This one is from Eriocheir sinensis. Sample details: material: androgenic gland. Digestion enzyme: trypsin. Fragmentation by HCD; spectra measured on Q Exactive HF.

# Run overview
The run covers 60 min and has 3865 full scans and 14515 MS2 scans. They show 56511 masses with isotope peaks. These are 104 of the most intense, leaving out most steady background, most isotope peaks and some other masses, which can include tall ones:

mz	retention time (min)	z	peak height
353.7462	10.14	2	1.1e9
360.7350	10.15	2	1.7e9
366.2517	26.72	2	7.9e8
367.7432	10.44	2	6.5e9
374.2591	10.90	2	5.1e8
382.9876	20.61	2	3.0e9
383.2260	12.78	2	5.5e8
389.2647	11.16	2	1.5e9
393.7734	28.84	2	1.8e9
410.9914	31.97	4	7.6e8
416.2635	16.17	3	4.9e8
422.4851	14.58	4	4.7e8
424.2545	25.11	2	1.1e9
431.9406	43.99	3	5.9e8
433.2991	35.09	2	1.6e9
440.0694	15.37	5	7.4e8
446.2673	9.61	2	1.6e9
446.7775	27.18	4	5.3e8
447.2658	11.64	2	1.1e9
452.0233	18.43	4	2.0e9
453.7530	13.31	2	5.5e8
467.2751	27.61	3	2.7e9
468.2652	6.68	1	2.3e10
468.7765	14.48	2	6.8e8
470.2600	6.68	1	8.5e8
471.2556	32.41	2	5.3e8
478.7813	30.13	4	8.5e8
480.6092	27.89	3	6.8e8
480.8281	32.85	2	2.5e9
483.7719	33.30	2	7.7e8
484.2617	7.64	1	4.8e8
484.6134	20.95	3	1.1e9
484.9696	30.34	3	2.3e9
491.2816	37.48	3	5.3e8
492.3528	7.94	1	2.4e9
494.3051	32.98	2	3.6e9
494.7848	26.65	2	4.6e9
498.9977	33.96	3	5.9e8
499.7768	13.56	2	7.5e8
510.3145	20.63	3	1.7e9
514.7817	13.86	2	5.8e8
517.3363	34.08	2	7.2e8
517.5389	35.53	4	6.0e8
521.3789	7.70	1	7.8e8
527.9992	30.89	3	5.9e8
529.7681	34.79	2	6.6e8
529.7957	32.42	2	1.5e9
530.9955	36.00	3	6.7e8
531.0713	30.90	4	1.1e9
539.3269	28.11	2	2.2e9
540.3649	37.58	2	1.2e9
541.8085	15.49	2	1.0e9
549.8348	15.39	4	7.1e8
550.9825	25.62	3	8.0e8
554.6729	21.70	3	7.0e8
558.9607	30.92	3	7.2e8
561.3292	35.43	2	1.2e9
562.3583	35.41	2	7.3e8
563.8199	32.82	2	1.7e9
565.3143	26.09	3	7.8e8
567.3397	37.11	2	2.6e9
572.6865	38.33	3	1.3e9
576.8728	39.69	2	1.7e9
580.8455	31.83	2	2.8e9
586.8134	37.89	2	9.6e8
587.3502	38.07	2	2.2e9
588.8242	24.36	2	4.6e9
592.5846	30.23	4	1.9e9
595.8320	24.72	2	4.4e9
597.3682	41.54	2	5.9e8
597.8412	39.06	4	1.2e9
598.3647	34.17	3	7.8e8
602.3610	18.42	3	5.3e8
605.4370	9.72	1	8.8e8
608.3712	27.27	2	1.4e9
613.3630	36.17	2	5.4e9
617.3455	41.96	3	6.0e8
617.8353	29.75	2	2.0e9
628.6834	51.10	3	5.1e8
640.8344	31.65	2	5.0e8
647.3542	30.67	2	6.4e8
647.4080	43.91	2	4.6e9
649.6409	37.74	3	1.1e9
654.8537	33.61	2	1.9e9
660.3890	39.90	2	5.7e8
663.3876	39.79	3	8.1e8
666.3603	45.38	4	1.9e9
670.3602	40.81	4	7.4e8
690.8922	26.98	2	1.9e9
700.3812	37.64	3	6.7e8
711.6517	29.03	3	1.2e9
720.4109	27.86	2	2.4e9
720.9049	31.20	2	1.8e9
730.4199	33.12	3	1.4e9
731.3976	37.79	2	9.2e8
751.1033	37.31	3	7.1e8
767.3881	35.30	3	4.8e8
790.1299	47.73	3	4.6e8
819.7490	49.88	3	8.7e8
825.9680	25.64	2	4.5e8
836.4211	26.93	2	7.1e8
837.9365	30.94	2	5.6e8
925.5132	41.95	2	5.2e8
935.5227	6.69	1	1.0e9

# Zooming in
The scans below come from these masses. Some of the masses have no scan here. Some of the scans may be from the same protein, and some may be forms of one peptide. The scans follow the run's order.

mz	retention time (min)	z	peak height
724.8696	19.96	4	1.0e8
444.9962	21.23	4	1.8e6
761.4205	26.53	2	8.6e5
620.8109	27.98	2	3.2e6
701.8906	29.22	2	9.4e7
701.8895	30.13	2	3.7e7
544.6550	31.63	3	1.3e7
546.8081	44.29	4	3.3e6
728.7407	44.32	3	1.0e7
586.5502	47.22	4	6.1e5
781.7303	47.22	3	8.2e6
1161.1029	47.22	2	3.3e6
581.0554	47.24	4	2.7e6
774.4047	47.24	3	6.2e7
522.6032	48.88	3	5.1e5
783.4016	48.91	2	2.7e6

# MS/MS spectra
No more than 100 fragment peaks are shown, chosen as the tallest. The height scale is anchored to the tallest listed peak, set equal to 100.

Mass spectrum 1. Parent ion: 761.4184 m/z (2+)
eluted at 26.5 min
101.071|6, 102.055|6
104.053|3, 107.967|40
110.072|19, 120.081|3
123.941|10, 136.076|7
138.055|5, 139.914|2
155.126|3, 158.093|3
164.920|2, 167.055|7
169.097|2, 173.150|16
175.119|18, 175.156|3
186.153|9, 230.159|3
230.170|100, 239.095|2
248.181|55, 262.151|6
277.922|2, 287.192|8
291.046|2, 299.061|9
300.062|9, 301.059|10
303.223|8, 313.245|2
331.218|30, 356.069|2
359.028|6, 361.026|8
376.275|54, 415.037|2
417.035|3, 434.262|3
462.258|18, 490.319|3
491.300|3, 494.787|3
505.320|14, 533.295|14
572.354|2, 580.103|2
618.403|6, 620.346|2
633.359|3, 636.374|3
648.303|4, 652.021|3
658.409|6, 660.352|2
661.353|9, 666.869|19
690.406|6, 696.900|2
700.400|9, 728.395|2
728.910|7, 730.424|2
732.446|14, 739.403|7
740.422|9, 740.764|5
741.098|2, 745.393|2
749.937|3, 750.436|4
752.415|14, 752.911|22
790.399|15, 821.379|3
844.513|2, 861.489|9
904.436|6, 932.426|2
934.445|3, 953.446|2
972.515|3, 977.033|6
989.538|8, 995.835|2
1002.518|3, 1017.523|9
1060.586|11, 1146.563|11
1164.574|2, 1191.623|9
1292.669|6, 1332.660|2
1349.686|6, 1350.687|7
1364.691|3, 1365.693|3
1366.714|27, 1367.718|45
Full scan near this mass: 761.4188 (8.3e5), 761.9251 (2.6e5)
Candidate: [+229.1629]-TMAQENLQ[+0.9840]K[+229.1629] (high, 99%)
Protein: Cryptocyanin (A0A0A6ZD98, Eriocheir sinensis)
Annotation: 230.170 is intact tag | 376.275 is y1 | 331.218 is b1 | 752.911 is parent-NH3^2 | 462.258 is b2 | 790.399 is b5 | 533.295 is b3 | 505.320 is y2 | 752.415 is parent-H2O^2 | 732.446 is y4 | 1060.586 is y7 | 1146.563 is b8 | 861.489 is y5 | 661.353 is b4 | 1191.623 is y8 | 1017.523 is b7 | 303.223 is a1 | 989.538 is y6 | 904.436 is b6 | 101.071 is Imm-Q | 618.403 is y3 | 102.055 is Imm-E | 434.262 is a2 | 633.359 is a4 | 972.515 is y6-NH3 | 104.053 is Imm-M

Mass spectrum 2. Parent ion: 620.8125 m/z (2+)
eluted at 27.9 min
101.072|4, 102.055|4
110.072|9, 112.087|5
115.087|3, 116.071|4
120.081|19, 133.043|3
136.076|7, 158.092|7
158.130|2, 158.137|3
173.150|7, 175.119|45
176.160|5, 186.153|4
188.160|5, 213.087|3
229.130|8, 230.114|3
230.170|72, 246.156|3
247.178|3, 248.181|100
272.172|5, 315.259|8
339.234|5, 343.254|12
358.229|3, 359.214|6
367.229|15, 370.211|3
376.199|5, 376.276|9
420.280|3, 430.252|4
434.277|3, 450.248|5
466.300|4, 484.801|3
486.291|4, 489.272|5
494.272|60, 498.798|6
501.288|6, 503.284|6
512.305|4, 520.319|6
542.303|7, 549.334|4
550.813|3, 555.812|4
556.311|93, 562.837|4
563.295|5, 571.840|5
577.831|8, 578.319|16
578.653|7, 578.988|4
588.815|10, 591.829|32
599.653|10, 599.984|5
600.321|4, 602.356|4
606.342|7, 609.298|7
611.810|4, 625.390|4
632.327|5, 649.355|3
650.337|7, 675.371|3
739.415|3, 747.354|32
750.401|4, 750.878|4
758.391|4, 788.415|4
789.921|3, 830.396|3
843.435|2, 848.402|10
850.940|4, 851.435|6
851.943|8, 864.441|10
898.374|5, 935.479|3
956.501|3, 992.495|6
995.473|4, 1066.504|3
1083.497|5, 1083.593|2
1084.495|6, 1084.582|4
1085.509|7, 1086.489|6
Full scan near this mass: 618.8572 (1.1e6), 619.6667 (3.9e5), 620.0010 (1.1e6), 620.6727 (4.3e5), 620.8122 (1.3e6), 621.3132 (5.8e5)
Candidate: [+229.1629]-LC[+57.0215]EN[+0.9840]TFAR (high, 99%)
Protein: protein-glutamine gamma-glutamyltransferase (A0A0P0II04, Eriocheir sinensis)
Annotation: 230.170 is intact tag | 494.272 is y4 | 175.119 is y1 | 747.354 is b4 | 120.081 is Imm-F | 343.254 is b1 | 848.402 is b5 | 315.259 is a1 | 229.130 is y2-NH3 | 609.298 is y5 | 158.092 is y1-NH3 | 503.284 is b2 | 112.087 is Imm-R-NH3 | 898.374 is y7 | 632.327 is b3 | 376.199 is y3-NH3 | 995.473 is b6 | 611.810 is parent-H2O^2 | 102.055 is Imm-E | 830.396 is b5-H2O | 246.156 is y2 | 1066.504 is b7 | 133.043 is Imm-C(cam)

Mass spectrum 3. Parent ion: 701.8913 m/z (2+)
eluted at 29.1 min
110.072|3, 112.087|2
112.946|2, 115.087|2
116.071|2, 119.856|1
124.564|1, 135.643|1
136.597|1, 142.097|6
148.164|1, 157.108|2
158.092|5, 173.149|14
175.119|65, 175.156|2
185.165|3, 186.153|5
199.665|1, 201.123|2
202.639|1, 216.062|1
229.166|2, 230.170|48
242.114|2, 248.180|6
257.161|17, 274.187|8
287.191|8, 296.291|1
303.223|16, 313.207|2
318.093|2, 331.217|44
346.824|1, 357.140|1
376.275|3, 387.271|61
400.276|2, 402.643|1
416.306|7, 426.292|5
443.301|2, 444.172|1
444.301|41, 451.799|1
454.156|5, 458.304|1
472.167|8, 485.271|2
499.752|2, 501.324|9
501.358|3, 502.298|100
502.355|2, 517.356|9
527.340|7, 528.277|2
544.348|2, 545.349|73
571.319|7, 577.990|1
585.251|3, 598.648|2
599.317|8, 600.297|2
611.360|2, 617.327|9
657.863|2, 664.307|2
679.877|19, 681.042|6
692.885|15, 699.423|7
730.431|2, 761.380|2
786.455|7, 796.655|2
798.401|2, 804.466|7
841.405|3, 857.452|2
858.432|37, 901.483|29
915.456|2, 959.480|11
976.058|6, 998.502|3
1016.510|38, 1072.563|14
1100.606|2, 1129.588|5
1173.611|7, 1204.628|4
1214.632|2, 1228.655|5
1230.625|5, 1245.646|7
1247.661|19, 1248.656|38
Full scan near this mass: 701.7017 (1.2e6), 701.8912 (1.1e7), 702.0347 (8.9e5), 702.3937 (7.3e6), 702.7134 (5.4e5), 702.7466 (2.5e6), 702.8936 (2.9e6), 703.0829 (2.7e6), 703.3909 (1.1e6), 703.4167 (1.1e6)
Candidate: [+229.1629]-TLTPGSN[+0.9840]DIVR (high, 99%)
Protein: Cryptocyanin (A0A0A6ZD98, Eriocheir sinensis)
Annotation: 502.298 is y4 | 545.349 is b3 | 175.119 is y1 | 387.271 is y3 | 230.170 is intact tag | 331.217 is b1 | 444.301 is b2 | 1016.510 is b8 | 858.432 is y8 | 901.483 is b7 | 257.161 is y2-NH3 | 303.223 is a1 | 692.885 is parent-H2O^2 | 1072.563 is y10 | 959.480 is y9 | 617.327 is y5 | 517.356 is a3 | 599.317 is y5-H2O | 472.167 is internal-PGSN[+0.9840]D | 274.187 is y2 | 527.340 is b3-H2O | 699.423 is b5 | 416.306 is a2 | 786.455 is b6 | 1228.655 is b10 | 1129.588 is b9 | 426.292 is b2-H2O | 158.092 is y1-NH3 | 585.251 is internal-PGSN[+0.9840]DI | 998.502 is b8-H2O | 841.405 is y8-NH3 | 112.087 is Imm-R-NH3 | 600.297 is y5-NH3 | 485.271 is y4-NH3 | 761.380 is y7 | 528.277 is y10-NH3^2 | 157.108 is y1-H2O | 242.114 is internal-PGS | 318.093 is internal-SN[+0.9840]D | 357.140 is internal-PGSN[+0.9840]

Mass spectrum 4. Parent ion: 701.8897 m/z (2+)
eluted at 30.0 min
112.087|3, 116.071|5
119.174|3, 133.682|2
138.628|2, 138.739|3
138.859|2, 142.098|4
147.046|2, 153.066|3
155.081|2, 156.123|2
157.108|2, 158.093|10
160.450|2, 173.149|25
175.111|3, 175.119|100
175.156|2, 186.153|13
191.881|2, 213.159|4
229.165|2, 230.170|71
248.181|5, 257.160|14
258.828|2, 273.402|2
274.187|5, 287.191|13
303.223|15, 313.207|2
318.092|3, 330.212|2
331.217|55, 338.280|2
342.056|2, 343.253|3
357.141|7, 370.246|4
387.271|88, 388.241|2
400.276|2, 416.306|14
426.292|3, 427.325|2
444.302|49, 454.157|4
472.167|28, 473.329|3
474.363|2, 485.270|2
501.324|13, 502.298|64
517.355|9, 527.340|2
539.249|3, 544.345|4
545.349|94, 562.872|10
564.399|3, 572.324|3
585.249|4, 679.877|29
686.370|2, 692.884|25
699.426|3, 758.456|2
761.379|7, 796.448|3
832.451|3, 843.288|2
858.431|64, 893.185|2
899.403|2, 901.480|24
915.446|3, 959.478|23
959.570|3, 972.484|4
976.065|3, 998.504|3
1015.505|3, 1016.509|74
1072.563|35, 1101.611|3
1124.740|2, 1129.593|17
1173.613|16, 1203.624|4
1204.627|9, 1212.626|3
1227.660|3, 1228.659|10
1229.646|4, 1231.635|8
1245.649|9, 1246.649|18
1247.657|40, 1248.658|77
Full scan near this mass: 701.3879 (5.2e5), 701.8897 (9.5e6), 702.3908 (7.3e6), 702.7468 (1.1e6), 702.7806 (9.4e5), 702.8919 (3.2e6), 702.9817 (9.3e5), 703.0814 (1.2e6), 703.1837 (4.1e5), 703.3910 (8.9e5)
The same precursor as scan 3. Recurring here: scan 3's y1, y2, y3, y4, y7, y8, y9 and y10.
Candidate: [+229.1629]-TLTPGSN[+0.9840]DIVR (high, 99%)
Protein: Cryptocyanin (A0A0A6ZD98, Eriocheir sinensis)
Annotation: 175.119 is y1 | 545.349 is b3 | 387.271 is y3 | 1016.509 is b8 | 230.170 is intact tag | 502.298 is y4 | 858.431 is y8 | 331.217 is b1 | 444.302 is b2 | 1072.563 is y10 | 472.167 is internal-PGSN[+0.9840]D | 692.884 is parent-H2O^2 | 901.480 is b7 | 959.478 is y9 | 1129.593 is b9 | 303.223 is a1 | 257.160 is y2-NH3 | 416.306 is a2 | 158.093 is y1-NH3 | 1228.659 is b10 | 517.355 is a3 | 761.379 is y7 | 357.141 is internal-PGSN[+0.9840] | 274.187 is y2 | 585.249 is internal-PGSN[+0.9840]DI | 213.159 is internal-IV | 370.246 is y3-NH3 | 112.087 is Imm-R-NH3 | 699.426 is b5 | 426.292 is b2-H2O | 998.504 is b8-H2O | 318.092 is internal-SN[+0.9840]D | 527.340 is b3-H2O | 485.270 is y4-NH3 | 157.108 is y1-H2O | 155.081 is internal-PG

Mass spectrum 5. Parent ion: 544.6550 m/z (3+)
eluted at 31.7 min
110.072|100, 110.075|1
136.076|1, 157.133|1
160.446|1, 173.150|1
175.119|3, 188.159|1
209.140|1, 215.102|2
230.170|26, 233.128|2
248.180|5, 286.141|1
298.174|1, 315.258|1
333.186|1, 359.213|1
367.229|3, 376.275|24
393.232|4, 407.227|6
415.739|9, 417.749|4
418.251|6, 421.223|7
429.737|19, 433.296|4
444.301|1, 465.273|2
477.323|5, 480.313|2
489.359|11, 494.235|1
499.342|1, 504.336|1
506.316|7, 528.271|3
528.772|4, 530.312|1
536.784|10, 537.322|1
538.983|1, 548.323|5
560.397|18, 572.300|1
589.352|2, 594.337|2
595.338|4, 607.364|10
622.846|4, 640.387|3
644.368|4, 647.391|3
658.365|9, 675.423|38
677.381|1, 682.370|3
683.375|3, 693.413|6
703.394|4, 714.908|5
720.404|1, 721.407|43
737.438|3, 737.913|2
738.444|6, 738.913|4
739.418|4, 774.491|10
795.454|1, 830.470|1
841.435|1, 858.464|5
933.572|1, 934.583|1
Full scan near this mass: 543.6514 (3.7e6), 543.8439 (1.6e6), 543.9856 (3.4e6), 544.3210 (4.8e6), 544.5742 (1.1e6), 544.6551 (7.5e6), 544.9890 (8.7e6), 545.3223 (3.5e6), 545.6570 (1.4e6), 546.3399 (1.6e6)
Candidate: [+229.1629]-HIDSLPPYTK[+229.1629] isolated at M+3 (high, 98%)
Protein: Cryptocyanin (A0A0A6ZD98, Eriocheir sinensis)
Annotation: 110.072 is Imm-H | 721.407 is y4-NH3 M+1 | 230.170 is intact tag | 376.275 is y1 | 418.251 is y5^2 M+1 | 738.444 is y4 M+1 | 477.323 is y2 | 595.338 is b3 | 417.749 is y5^2 | 683.375 is b4 M+1 | 640.387 is y3 | 737.438 is y4 | 682.370 is b4 | 367.229 is b1 | 480.313 is b2 | 136.076 is Imm-Y | 720.404 is y4-NH3 | 795.454 is b5 | 298.174 is b3^2

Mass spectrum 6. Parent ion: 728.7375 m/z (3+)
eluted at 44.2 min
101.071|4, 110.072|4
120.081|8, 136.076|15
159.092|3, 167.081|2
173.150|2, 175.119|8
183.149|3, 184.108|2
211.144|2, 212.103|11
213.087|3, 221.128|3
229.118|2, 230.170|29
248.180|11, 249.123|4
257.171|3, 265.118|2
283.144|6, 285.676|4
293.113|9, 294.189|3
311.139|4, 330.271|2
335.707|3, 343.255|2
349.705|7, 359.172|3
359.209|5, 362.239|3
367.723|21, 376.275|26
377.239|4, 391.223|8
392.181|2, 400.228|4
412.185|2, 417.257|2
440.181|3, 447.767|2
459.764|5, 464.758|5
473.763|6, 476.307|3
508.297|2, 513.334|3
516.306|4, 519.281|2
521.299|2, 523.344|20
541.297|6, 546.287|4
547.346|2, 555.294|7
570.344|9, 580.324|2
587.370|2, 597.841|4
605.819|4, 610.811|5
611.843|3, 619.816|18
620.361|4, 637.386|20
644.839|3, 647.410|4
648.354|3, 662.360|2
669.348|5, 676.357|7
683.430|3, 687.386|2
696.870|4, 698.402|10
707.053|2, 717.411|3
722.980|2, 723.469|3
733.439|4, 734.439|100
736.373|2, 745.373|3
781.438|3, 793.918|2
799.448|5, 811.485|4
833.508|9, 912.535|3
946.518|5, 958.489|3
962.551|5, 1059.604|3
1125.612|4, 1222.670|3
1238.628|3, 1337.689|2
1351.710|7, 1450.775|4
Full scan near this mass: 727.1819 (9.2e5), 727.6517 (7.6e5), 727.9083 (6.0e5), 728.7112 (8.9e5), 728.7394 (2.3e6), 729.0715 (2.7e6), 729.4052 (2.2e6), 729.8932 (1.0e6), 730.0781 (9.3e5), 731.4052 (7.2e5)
Candidate: IPDK[+229.1629]QTFYEVPNFK[+229.1629] (high, 99%)
Protein: Cryptocyanin (A0A0A6ZD98, Eriocheir sinensis)
Annotation: 734.439 is y4 | 230.170 is intact tag | 376.275 is y1 | 367.723 is y4^2 | 523.344 is y2 | 637.386 is y3 | 136.076 is Imm-Y | 212.103 is internal-PN | 698.402 is internal-PDK[+229.1629]Q | 570.344 is internal-PDK[+229.1629] | 293.113 is internal-YE | 833.508 is y5 | 120.081 is Imm-F | 1351.710 is b9 | 676.357 is b9^2 | 283.144 is internal-FY-CO | 359.209 is y4-NH3^2 | 946.518 is internal-PDK[+229.1629]QTF | 962.551 is y6 | 799.448 is internal-PDK[+229.1629]QT | 249.123 is internal-TF | 620.361 is y3-NH3 | 311.139 is internal-FY | 101.071 is Imm-Q | 1125.612 is y7 | 811.485 is b5 | 1450.775 is b10 | 1059.604 is b7 | 717.411 is y4-NH3 | 221.128 is internal-TF-CO | 912.535 is b6 | 213.087 is internal-PD | 1222.670 is b8 | 359.172 is internal-PNF | 440.181 is internal-FYE | 183.149 is a2 | 683.430 is b4 | 184.108 is internal-PN-CO | 392.181 is internal-YEV | 265.118 is internal-YE-CO | 211.144 is b2 | 412.185 is internal-TFY | 417.257 is y5^2 | 229.118 is internal-EV | 587.370 is internal-K[+229.1629]QT | 521.299 is b7-H2O^2 | 447.767 is b6-H2O^2

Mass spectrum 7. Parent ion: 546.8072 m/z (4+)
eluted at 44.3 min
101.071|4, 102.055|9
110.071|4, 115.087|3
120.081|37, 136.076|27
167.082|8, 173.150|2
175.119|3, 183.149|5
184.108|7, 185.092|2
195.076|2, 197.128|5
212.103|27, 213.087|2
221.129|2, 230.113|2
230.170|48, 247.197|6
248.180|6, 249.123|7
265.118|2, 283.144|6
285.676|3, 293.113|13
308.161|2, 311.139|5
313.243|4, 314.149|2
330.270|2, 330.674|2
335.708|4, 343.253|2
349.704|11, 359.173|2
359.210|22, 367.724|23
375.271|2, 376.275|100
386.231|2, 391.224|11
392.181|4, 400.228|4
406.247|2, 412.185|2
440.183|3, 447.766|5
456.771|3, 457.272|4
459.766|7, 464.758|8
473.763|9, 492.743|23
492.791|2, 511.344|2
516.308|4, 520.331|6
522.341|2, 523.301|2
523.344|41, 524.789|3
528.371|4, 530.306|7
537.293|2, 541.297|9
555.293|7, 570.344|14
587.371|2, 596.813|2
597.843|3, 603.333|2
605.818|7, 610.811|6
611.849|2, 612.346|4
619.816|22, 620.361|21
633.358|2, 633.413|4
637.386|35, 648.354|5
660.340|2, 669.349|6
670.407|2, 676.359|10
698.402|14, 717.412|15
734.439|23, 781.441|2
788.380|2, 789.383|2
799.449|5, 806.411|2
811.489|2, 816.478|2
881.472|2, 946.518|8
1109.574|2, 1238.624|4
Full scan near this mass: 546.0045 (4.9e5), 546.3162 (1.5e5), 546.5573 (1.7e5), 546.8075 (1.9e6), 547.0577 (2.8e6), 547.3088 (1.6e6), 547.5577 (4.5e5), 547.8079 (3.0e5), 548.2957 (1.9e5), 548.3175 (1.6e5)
The same neutral mass as scan 6, in a different charge state and at about the same time. Recurring here: scan 6's b5, b9^2, y1, y2, y3, y4 and y4^2.
Candidate: IPDK[+229.1629]QTFYEVPNFK[+229.1629] (high, 99%)
Protein: Cryptocyanin (A0A0A6ZD98, Eriocheir sinensis)
Annotation: 376.275 is y1 | 230.170 is intact tag | 523.344 is y2 | 120.081 is Imm-F | 637.386 is y3 | 136.076 is Imm-Y | 212.103 is internal-PN | 367.724 is y4^2 | 734.439 is y4 | 359.210 is y4-NH3^2 | 717.412 is y4-NH3 | 698.402 is internal-PDK[+229.1629]Q | 570.344 is internal-PDK[+229.1629] | 293.113 is internal-YE | 676.359 is b9^2 | 102.055 is Imm-E | 946.518 is internal-PDK[+229.1629]QTF | 249.123 is internal-TF | 530.306 is b7^2 | 184.108 is internal-PN-CO | 283.144 is internal-FY-CO | 183.149 is a2 | 799.449 is internal-PDK[+229.1629]QT | 197.128 is internal-VP | 311.139 is internal-FY | 447.766 is b6-H2O^2 | 101.071 is Imm-Q | 392.181 is internal-YEV | 457.272 is b6^2 M+1 | 456.771 is b6^2 | 440.183 is internal-FYE | 265.118 is internal-YE-CO | 221.129 is internal-TF-CO | 213.087 is internal-PD | 587.371 is internal-K[+229.1629]QT | 359.173 is internal-PNF | 412.185 is internal-TFY | 811.489 is b5 | 308.161 is b3-H2O | 406.247 is b5^2 | 230.113 is internal-QT | 185.092 is internal-PD-CO | 816.478 is y5-NH3

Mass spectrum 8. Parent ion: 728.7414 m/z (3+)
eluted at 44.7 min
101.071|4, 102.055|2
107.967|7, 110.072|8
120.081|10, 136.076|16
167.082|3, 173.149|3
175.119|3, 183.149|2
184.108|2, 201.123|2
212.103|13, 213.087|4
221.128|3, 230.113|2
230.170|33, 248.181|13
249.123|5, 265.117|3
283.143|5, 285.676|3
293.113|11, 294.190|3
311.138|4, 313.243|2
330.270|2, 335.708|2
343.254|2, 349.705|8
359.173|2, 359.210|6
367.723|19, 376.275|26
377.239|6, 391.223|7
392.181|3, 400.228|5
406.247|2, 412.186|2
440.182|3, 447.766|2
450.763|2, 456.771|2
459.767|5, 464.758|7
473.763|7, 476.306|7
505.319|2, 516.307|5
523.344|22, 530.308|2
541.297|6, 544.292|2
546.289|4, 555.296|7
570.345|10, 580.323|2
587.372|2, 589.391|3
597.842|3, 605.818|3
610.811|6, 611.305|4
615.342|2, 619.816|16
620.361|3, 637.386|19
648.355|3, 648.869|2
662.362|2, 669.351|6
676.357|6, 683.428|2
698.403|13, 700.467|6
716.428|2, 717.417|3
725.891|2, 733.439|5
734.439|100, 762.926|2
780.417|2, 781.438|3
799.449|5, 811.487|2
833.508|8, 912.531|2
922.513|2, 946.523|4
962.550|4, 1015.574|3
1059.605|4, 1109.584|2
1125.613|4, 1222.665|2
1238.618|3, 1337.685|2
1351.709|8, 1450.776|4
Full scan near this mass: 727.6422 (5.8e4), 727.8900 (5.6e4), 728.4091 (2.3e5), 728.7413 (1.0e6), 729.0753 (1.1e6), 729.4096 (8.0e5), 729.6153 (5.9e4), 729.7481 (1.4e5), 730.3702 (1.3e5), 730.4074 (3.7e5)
The same neutral mass as scan 7, in a different charge state and at about the same time. Shared peaks include that scan's b6^2, b7^2, b9^2, y1, y2, y3, y4 and y4^2.
Candidate: IPDK[+229.1629]QTFYEVPNFK[+229.1629] (high, 99%)
Protein: Cryptocyanin (A0A0A6ZD98, Eriocheir sinensis)
Annotation: 734.439 is y4 | 230.170 is intact tag | 376.275 is y1 | 523.344 is y2 | 367.723 is y4^2 | 637.386 is y3 | 136.076 is Imm-Y | 212.103 is internal-PN | 698.403 is internal-PDK[+229.1629]Q | 293.113 is internal-YE | 570.345 is internal-PDK[+229.1629] | 120.081 is Imm-F | 1351.709 is b9 | 833.508 is y5 | 676.357 is b9^2 | 359.210 is y4-NH3^2 | 249.123 is internal-TF | 283.143 is internal-FY-CO | 799.449 is internal-PDK[+229.1629]QT | 1125.613 is y7 | 946.523 is internal-PDK[+229.1629]QTF | 962.550 is y6 | 1059.605 is b7 | 311.138 is internal-FY | 101.071 is Imm-Q | 213.087 is internal-PD | 1450.776 is b10 | 440.182 is internal-FYE | 620.361 is y3-NH3 | 221.128 is internal-TF-CO | 717.417 is y4-NH3 | 392.181 is internal-YEV | 265.117 is internal-YE-CO | 359.173 is internal-PNF | 102.055 is Imm-E | 811.487 is b5 | 184.108 is internal-PN-CO | 587.372 is internal-K[+229.1629]QT | 530.308 is b7^2 | 412.186 is internal-TFY | 683.428 is b4 | 716.428 is y4-H2O | 1222.665 is b8 | 912.531 is b6 | 230.113 is internal-QT | 447.766 is b6-H2O^2 | 456.771 is b6^2 | 725.891 is b10^2 | 406.247 is b5^2 | 183.149 is a2

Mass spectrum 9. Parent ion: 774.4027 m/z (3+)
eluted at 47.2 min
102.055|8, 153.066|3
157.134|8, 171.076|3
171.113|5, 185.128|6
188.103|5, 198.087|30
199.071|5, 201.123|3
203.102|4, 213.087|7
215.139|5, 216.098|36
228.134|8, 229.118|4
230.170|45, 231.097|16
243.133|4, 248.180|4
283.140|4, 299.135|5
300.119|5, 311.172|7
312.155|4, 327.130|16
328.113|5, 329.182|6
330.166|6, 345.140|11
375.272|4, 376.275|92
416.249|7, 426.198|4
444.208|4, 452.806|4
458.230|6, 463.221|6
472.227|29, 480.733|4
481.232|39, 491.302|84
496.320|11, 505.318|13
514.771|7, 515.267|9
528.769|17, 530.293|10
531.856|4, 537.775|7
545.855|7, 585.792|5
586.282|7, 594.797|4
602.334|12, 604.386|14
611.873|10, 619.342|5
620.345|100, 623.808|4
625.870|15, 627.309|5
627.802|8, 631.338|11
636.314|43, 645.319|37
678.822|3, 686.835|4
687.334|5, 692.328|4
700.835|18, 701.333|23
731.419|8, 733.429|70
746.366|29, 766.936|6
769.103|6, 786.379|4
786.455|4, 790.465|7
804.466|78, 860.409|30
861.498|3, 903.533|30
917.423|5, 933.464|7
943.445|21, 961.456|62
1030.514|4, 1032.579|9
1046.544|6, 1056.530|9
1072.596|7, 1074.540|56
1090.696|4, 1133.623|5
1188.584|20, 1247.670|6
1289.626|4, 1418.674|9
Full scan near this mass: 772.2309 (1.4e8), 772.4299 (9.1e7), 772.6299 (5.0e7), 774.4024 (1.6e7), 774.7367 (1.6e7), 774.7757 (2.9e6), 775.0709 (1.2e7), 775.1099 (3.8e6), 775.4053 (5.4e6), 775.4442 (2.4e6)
Candidate: [+229.1629]-WNTDNTLNTEVALEDK[+229.1629] (high, 99%)
Protein: Voltage-dependent anion-selective channel (D9IG67, Eriocheir sinensis)
Annotation: 620.345 is y3 | 376.275 is y1 | 491.302 is y2 | 804.466 is y5 | 733.429 is y4 | 961.456 is b6 | 1074.540 is b7 | 230.170 is intact tag | 216.098 is internal-NT | 860.409 is b5 | 198.087 is internal-NT-H2O | 903.533 is y6 | 746.366 is b4 | 943.445 is b6-H2O | 1188.584 is b8 | 327.130 is internal-NTE-H2O | 231.097 is internal-TE | 602.334 is y3-H2O | 631.338 is b3 | 345.140 is internal-NTE | 530.293 is b2 | 1418.674 is b10 | 1056.530 is b7-H2O | 1032.579 is y7 | 228.134 is internal-LN | 157.134 is internal-AL-CO | 102.055 is Imm-E | 416.249 is b1 | 933.464 is a6 | 311.172 is internal-NTL-H2O | 213.087 is internal-TE-H2O | 1046.544 is a7 | 329.182 is internal-NTL | 1247.670 is y9 | 330.166 is internal-TEV | 185.128 is internal-AL | 215.139 is internal-TL | 188.103 is internal-NT-CO | 171.113 is internal-VA | 1133.623 is y8 | 203.102 is internal-TE-CO | 229.118 is internal-EV | 444.208 is internal-DNTL | 312.155 is internal-TEV-H2O | 1289.626 is b9 | 243.133 is internal-LE | 786.455 is y5-H2O | 201.123 is internal-EV-CO

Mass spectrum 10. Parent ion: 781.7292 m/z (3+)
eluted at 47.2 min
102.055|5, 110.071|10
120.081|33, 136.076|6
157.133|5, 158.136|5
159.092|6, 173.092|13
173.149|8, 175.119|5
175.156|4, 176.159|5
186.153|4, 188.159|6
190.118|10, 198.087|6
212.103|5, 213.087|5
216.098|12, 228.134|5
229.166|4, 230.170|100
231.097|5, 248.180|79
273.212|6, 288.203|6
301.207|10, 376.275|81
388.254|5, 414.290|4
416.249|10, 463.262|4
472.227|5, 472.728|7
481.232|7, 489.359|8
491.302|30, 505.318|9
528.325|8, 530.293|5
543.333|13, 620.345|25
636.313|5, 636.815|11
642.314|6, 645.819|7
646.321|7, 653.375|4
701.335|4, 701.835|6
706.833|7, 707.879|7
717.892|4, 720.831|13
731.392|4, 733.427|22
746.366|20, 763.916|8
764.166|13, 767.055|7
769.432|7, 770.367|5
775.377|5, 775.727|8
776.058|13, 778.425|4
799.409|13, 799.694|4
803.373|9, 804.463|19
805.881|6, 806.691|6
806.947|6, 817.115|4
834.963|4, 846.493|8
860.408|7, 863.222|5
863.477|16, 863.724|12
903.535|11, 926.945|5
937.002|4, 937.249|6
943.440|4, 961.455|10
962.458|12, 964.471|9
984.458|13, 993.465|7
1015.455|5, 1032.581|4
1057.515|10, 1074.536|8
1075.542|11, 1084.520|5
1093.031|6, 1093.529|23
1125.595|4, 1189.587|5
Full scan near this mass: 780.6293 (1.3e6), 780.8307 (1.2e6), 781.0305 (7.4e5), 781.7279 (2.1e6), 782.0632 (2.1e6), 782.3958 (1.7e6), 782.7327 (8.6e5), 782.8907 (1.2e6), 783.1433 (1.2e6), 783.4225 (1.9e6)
Relative to scan 9, the neutral mass is about 21.98 Da heavier. The peaks in common include scan 9's b6, b7, y1, y2, y3, y4, y5 and y6.
Candidate: [+229.1629]-WNTDNTLNTEVALEDK[+229.1629] + a sodium ion in place of a proton (+21.982 Da) (site open) (fairly high, 90%)
Protein: Voltage-dependent anion-selective channel (D9IG67, Eriocheir sinensis)
Annotation: 230.170 is intact tag | 376.275 is y1 | 491.302 is y2 | 620.345 is y3 | 733.427 is y4 | 746.366 is b4 | 804.463 is y5 | 799.409 is y12^2 | 776.058 is parent-NH3^3 | 962.458 is b6 M+1 | 903.535 is y6 | 416.249 is b1 | 961.455 is b6 | 1057.515 is b7-NH3 | 964.471 is y15^2 | 775.727 is parent-H2O^3 | 1074.536 is b7 | 860.408 is b5 | 159.092 is Imm-W | 530.293 is b2 | 102.055 is Imm-E | 388.254 is a1 | 943.440 is b6-H2O

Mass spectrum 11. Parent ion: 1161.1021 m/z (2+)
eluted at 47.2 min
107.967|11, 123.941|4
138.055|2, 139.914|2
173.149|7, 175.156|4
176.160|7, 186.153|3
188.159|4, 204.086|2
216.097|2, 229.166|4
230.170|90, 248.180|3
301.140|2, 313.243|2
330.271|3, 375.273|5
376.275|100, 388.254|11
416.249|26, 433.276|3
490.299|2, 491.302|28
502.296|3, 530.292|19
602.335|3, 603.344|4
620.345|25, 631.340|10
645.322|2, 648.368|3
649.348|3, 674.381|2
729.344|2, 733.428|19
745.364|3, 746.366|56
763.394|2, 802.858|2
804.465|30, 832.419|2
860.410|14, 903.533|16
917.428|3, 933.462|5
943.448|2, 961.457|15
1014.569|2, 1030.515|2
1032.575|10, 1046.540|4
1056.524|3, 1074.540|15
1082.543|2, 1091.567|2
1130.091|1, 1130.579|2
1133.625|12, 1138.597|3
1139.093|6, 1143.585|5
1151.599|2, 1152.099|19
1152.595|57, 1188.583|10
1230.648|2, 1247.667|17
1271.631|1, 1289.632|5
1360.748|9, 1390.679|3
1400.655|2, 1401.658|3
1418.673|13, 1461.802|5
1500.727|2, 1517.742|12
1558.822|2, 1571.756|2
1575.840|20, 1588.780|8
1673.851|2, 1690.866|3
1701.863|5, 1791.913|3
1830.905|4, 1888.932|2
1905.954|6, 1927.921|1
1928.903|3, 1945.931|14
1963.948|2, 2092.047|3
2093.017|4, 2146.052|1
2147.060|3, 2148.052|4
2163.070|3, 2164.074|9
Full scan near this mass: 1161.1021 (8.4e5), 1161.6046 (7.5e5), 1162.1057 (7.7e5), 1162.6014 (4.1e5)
The same neutral mass as scan 9, at another charge and at about the same time. The peaks in common include scan 9's y2, y3, y4, y5, y6, y7, y8 and y9.
Candidate: [+229.1629]-WNTDNTLNTEVALEDK[+229.1629] (high, 99%)
Protein: Voltage-dependent anion-selective channel (D9IG67, Eriocheir sinensis)
Annotation: 376.275 is y1 | 230.170 is intact tag | 1152.595 is parent-NH3^2 | 746.366 is b4 | 804.465 is y5 | 491.302 is y2 | 416.249 is b1 | 620.345 is y3 | 1575.840 is y12 | 1152.099 is parent-H2O^2 | 530.292 is b2 | 733.428 is y4 | 1247.667 is y9 | 903.533 is y6 | 961.457 is b6 | 1074.540 is b7 | 860.410 is b5 | 1945.931 is b15 | 1418.673 is b10 | 1517.742 is b11 | 1133.625 is y8 | 388.254 is a1 | 1188.583 is b8 | 1032.575 is y7 | 631.340 is b3 | 1360.748 is y10 | 1588.780 is b12 | 1905.954 is y15 | 933.462 is a6 | 1461.802 is y11 | 1701.863 is b13 | 1289.632 is b9 | 1830.905 is b14 | 603.344 is a3 | 1046.540 is a7 | 602.335 is y3-H2O | 1928.903 is b15-NH3 | 1791.913 is y14 | 1690.866 is y13 | 1390.679 is a10 | 1401.658 is b10-NH3 | 1056.524 is b7-H2O | 502.296 is a2 | 216.097 is internal-NT | 1558.822 is y12-NH3 | 1230.648 is y9-NH3 | 1400.655 is b10-H2O | 943.448 is b6-H2O | 1571.756 is b12-NH3 | 1500.727 is b11-NH3 | 1888.932 is y15-NH3 | 832.419 is a5 | 729.344 is b4-NH3 | 1673.851 is y13-NH3 | 1014.569 is y7-H2O | 1271.631 is b9-H2O | 1927.921 is b15-H2O

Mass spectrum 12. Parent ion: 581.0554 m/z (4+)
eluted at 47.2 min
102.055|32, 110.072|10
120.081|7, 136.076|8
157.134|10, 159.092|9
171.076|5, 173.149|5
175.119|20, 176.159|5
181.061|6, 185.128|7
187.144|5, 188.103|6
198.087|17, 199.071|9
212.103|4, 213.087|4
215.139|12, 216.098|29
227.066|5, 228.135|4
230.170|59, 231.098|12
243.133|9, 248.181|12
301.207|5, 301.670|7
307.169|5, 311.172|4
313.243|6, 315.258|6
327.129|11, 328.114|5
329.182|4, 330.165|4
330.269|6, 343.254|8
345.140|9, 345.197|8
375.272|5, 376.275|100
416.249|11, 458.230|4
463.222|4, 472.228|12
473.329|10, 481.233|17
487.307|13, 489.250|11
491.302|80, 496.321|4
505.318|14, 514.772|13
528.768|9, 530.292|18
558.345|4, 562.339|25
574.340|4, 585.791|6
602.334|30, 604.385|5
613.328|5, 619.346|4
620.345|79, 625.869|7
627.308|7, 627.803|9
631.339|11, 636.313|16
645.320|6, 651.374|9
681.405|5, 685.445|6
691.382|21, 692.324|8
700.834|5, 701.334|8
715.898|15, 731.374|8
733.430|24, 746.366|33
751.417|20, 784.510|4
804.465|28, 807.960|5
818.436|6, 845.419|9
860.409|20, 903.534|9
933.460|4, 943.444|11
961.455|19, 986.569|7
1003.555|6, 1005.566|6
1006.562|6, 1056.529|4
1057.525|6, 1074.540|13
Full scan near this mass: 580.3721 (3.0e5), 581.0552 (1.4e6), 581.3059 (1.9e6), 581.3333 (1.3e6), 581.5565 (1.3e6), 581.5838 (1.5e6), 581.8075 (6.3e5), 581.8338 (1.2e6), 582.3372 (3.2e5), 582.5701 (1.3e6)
The same neutral mass as scan 11, in a different charge state and at about the same time. The peaks in common include that scan's b6, b7, y1, y2, y3, y4, y5 and y6.
Candidate: [+229.1629]-WNTDNTLNTEVALEDK[+229.1629] (high, 99%)
Protein: Voltage-dependent anion-selective channel (D9IG67, Eriocheir sinensis)
Annotation: 376.275 is y1 | 491.302 is y2 | 620.345 is y3 | 230.170 is intact tag | 746.366 is b4 | 102.055 is Imm-E | 602.334 is y3-H2O | 216.098 is internal-NT | 804.465 is y5 | 733.430 is y4 | 860.409 is b5 | 961.455 is b6 | 530.292 is b2 | 198.087 is internal-NT-H2O | 1074.540 is b7 | 215.139 is internal-TL | 231.098 is internal-TE | 943.444 is b6-H2O | 327.129 is internal-NTE-H2O | 631.339 is b3 | 416.249 is b1 | 157.134 is internal-AL-CO | 159.092 is Imm-W | 903.534 is y6 | 345.140 is internal-NTE | 243.133 is internal-LE | 185.128 is internal-AL | 301.670 is y3-H2O^2 | 188.103 is internal-NT-CO | 187.144 is internal-TL-CO | 613.328 is b3-H2O | 228.135 is internal-LN | 329.182 is internal-NTL | 213.087 is internal-TE-H2O | 1056.529 is b7-H2O | 933.460 is a6 | 311.172 is internal-NTL-H2O | 330.165 is internal-TEV

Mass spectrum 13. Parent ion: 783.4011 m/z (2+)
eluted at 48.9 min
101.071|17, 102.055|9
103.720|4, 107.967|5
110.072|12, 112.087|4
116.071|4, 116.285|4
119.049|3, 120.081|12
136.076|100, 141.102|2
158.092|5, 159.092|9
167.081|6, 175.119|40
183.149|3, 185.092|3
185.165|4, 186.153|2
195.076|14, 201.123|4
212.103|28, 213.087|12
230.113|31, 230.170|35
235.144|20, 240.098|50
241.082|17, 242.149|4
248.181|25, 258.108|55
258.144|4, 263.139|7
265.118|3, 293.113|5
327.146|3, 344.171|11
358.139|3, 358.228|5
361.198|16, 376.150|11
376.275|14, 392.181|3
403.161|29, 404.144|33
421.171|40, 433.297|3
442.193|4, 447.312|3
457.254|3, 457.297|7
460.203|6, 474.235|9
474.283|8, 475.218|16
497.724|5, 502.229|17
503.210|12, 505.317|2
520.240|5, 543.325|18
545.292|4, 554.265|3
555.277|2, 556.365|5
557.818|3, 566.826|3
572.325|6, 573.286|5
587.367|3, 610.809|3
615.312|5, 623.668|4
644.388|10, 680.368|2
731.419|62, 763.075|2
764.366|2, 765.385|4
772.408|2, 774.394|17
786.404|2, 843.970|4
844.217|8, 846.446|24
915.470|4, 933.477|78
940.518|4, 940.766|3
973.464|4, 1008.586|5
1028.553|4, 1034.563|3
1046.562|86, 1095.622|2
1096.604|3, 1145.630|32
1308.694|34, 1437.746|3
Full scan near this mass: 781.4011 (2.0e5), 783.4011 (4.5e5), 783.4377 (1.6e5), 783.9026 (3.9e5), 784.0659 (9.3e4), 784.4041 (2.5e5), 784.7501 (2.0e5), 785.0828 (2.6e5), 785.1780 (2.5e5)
Candidate: QEYVLSDSGLIWR (high, 99%)
Protein: protein-glutamine gamma-glutamyltransferase (A0A0P0II04, Eriocheir sinensis)
Annotation: 136.076 is Imm-Y | 1046.562 is y9 | 933.477 is y8 | 731.419 is y6 | 258.108 is b2 | 240.098 is b2-H2O | 421.171 is b3 | 175.119 is y1 | 1308.694 is y11 | 404.144 is b3-NH3 | 1145.630 is y10 | 230.113 is a2 | 403.161 is b3-H2O | 846.446 is y7 | 235.144 is internal-YV-CO | 101.071 is a1 | 502.229 is b4-H2O | 774.394 is parent-H2O^2 | 241.082 is b2-NH3 | 361.198 is y2 | 503.210 is b4-NH3 | 344.171 is y2-NH3 | 644.388 is y5 | 102.055 is Imm-E | 159.092 is Imm-W | 474.283 is y3 | 263.139 is internal-YV | 158.092 is y1-NH3 | 293.113 is internal-EY | 520.240 is b4 | 615.312 is b5-H2O | 1028.553 is y9-H2O | 201.123 is internal-LS | 112.087 is Imm-R-NH3 | 915.470 is y8-H2O | 258.144 is internal-SGL | 457.254 is y3-NH3 | 392.181 is internal-EYV | 265.118 is internal-EY-CO | 1437.746 is y12 | 587.367 is y4

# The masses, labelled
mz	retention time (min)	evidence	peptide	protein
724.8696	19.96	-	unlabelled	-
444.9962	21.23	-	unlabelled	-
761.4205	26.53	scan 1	[+229.1629]-TMAQENLQ[+0.9840]K[+229.1629]	Cryptocyanin (A0A0A6ZD98)
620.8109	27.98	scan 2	[+229.1629]-LC[+57.0215]EN[+0.9840]TFAR	protein-glutamine gamma-glutamyltransferase (A0A0P0II04)
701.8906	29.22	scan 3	[+229.1629]-TLTPGSN[+0.9840]DIVR	Cryptocyanin (A0A0A6ZD98)
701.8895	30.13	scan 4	[+229.1629]-TLTPGSN[+0.9840]DIVR	Cryptocyanin (A0A0A6ZD98)
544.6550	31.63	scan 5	[+229.1629]-HIDSLPPYTK[+229.1629] isolated at M+3	Cryptocyanin (A0A0A6ZD98)
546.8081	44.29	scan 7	IPDK[+229.1629]QTFYEVPNFK[+229.1629]	Cryptocyanin (A0A0A6ZD98)
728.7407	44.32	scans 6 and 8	IPDK[+229.1629]QTFYEVPNFK[+229.1629]	Cryptocyanin (A0A0A6ZD98)
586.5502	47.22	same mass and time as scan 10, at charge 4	[+229.1629]-WNTDNTLNTEVALEDK[+229.1629] and a sodium ion in place of a proton (+21.982 Da), position not fixed by the fragments	Voltage-dependent anion-selective channel (D9IG67)
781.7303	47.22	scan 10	[+229.1629]-WNTDNTLNTEVALEDK[+229.1629] with a sodium ion in place of a proton (+21.982 Da) (unlocalised)	Voltage-dependent anion-selective channel (D9IG67)
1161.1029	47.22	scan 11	[+229.1629]-WNTDNTLNTEVALEDK[+229.1629]	Voltage-dependent anion-selective channel (D9IG67)
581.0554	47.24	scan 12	[+229.1629]-WNTDNTLNTEVALEDK[+229.1629]	Voltage-dependent anion-selective channel (D9IG67)
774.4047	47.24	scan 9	[+229.1629]-WNTDNTLNTEVALEDK[+229.1629]	Voltage-dependent anion-selective channel (D9IG67)
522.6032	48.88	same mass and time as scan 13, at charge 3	QEYVLSDSGLIWR	protein-glutamine gamma-glutamyltransferase (A0A0P0II04)
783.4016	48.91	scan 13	QEYVLSDSGLIWR	protein-glutamine gamma-glutamyltransferase (A0A0P0II04)

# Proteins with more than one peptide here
- Scans 1, 3, 4, 5, 6, 7 and 8: 4 peptides of Cryptocyanin (A0A0A6ZD98, Eriocheir sinensis). These scans cover residues 419-428, 537-547, 569-577 and 647-660 of its 678 residues.
- Scans 2 and 13: 2 peptides of protein-glutamine gamma-glutamyltransferase (A0A0P0II04, Eriocheir sinensis). These scans cover residues 206-218 and 506-513 of its 757 residues.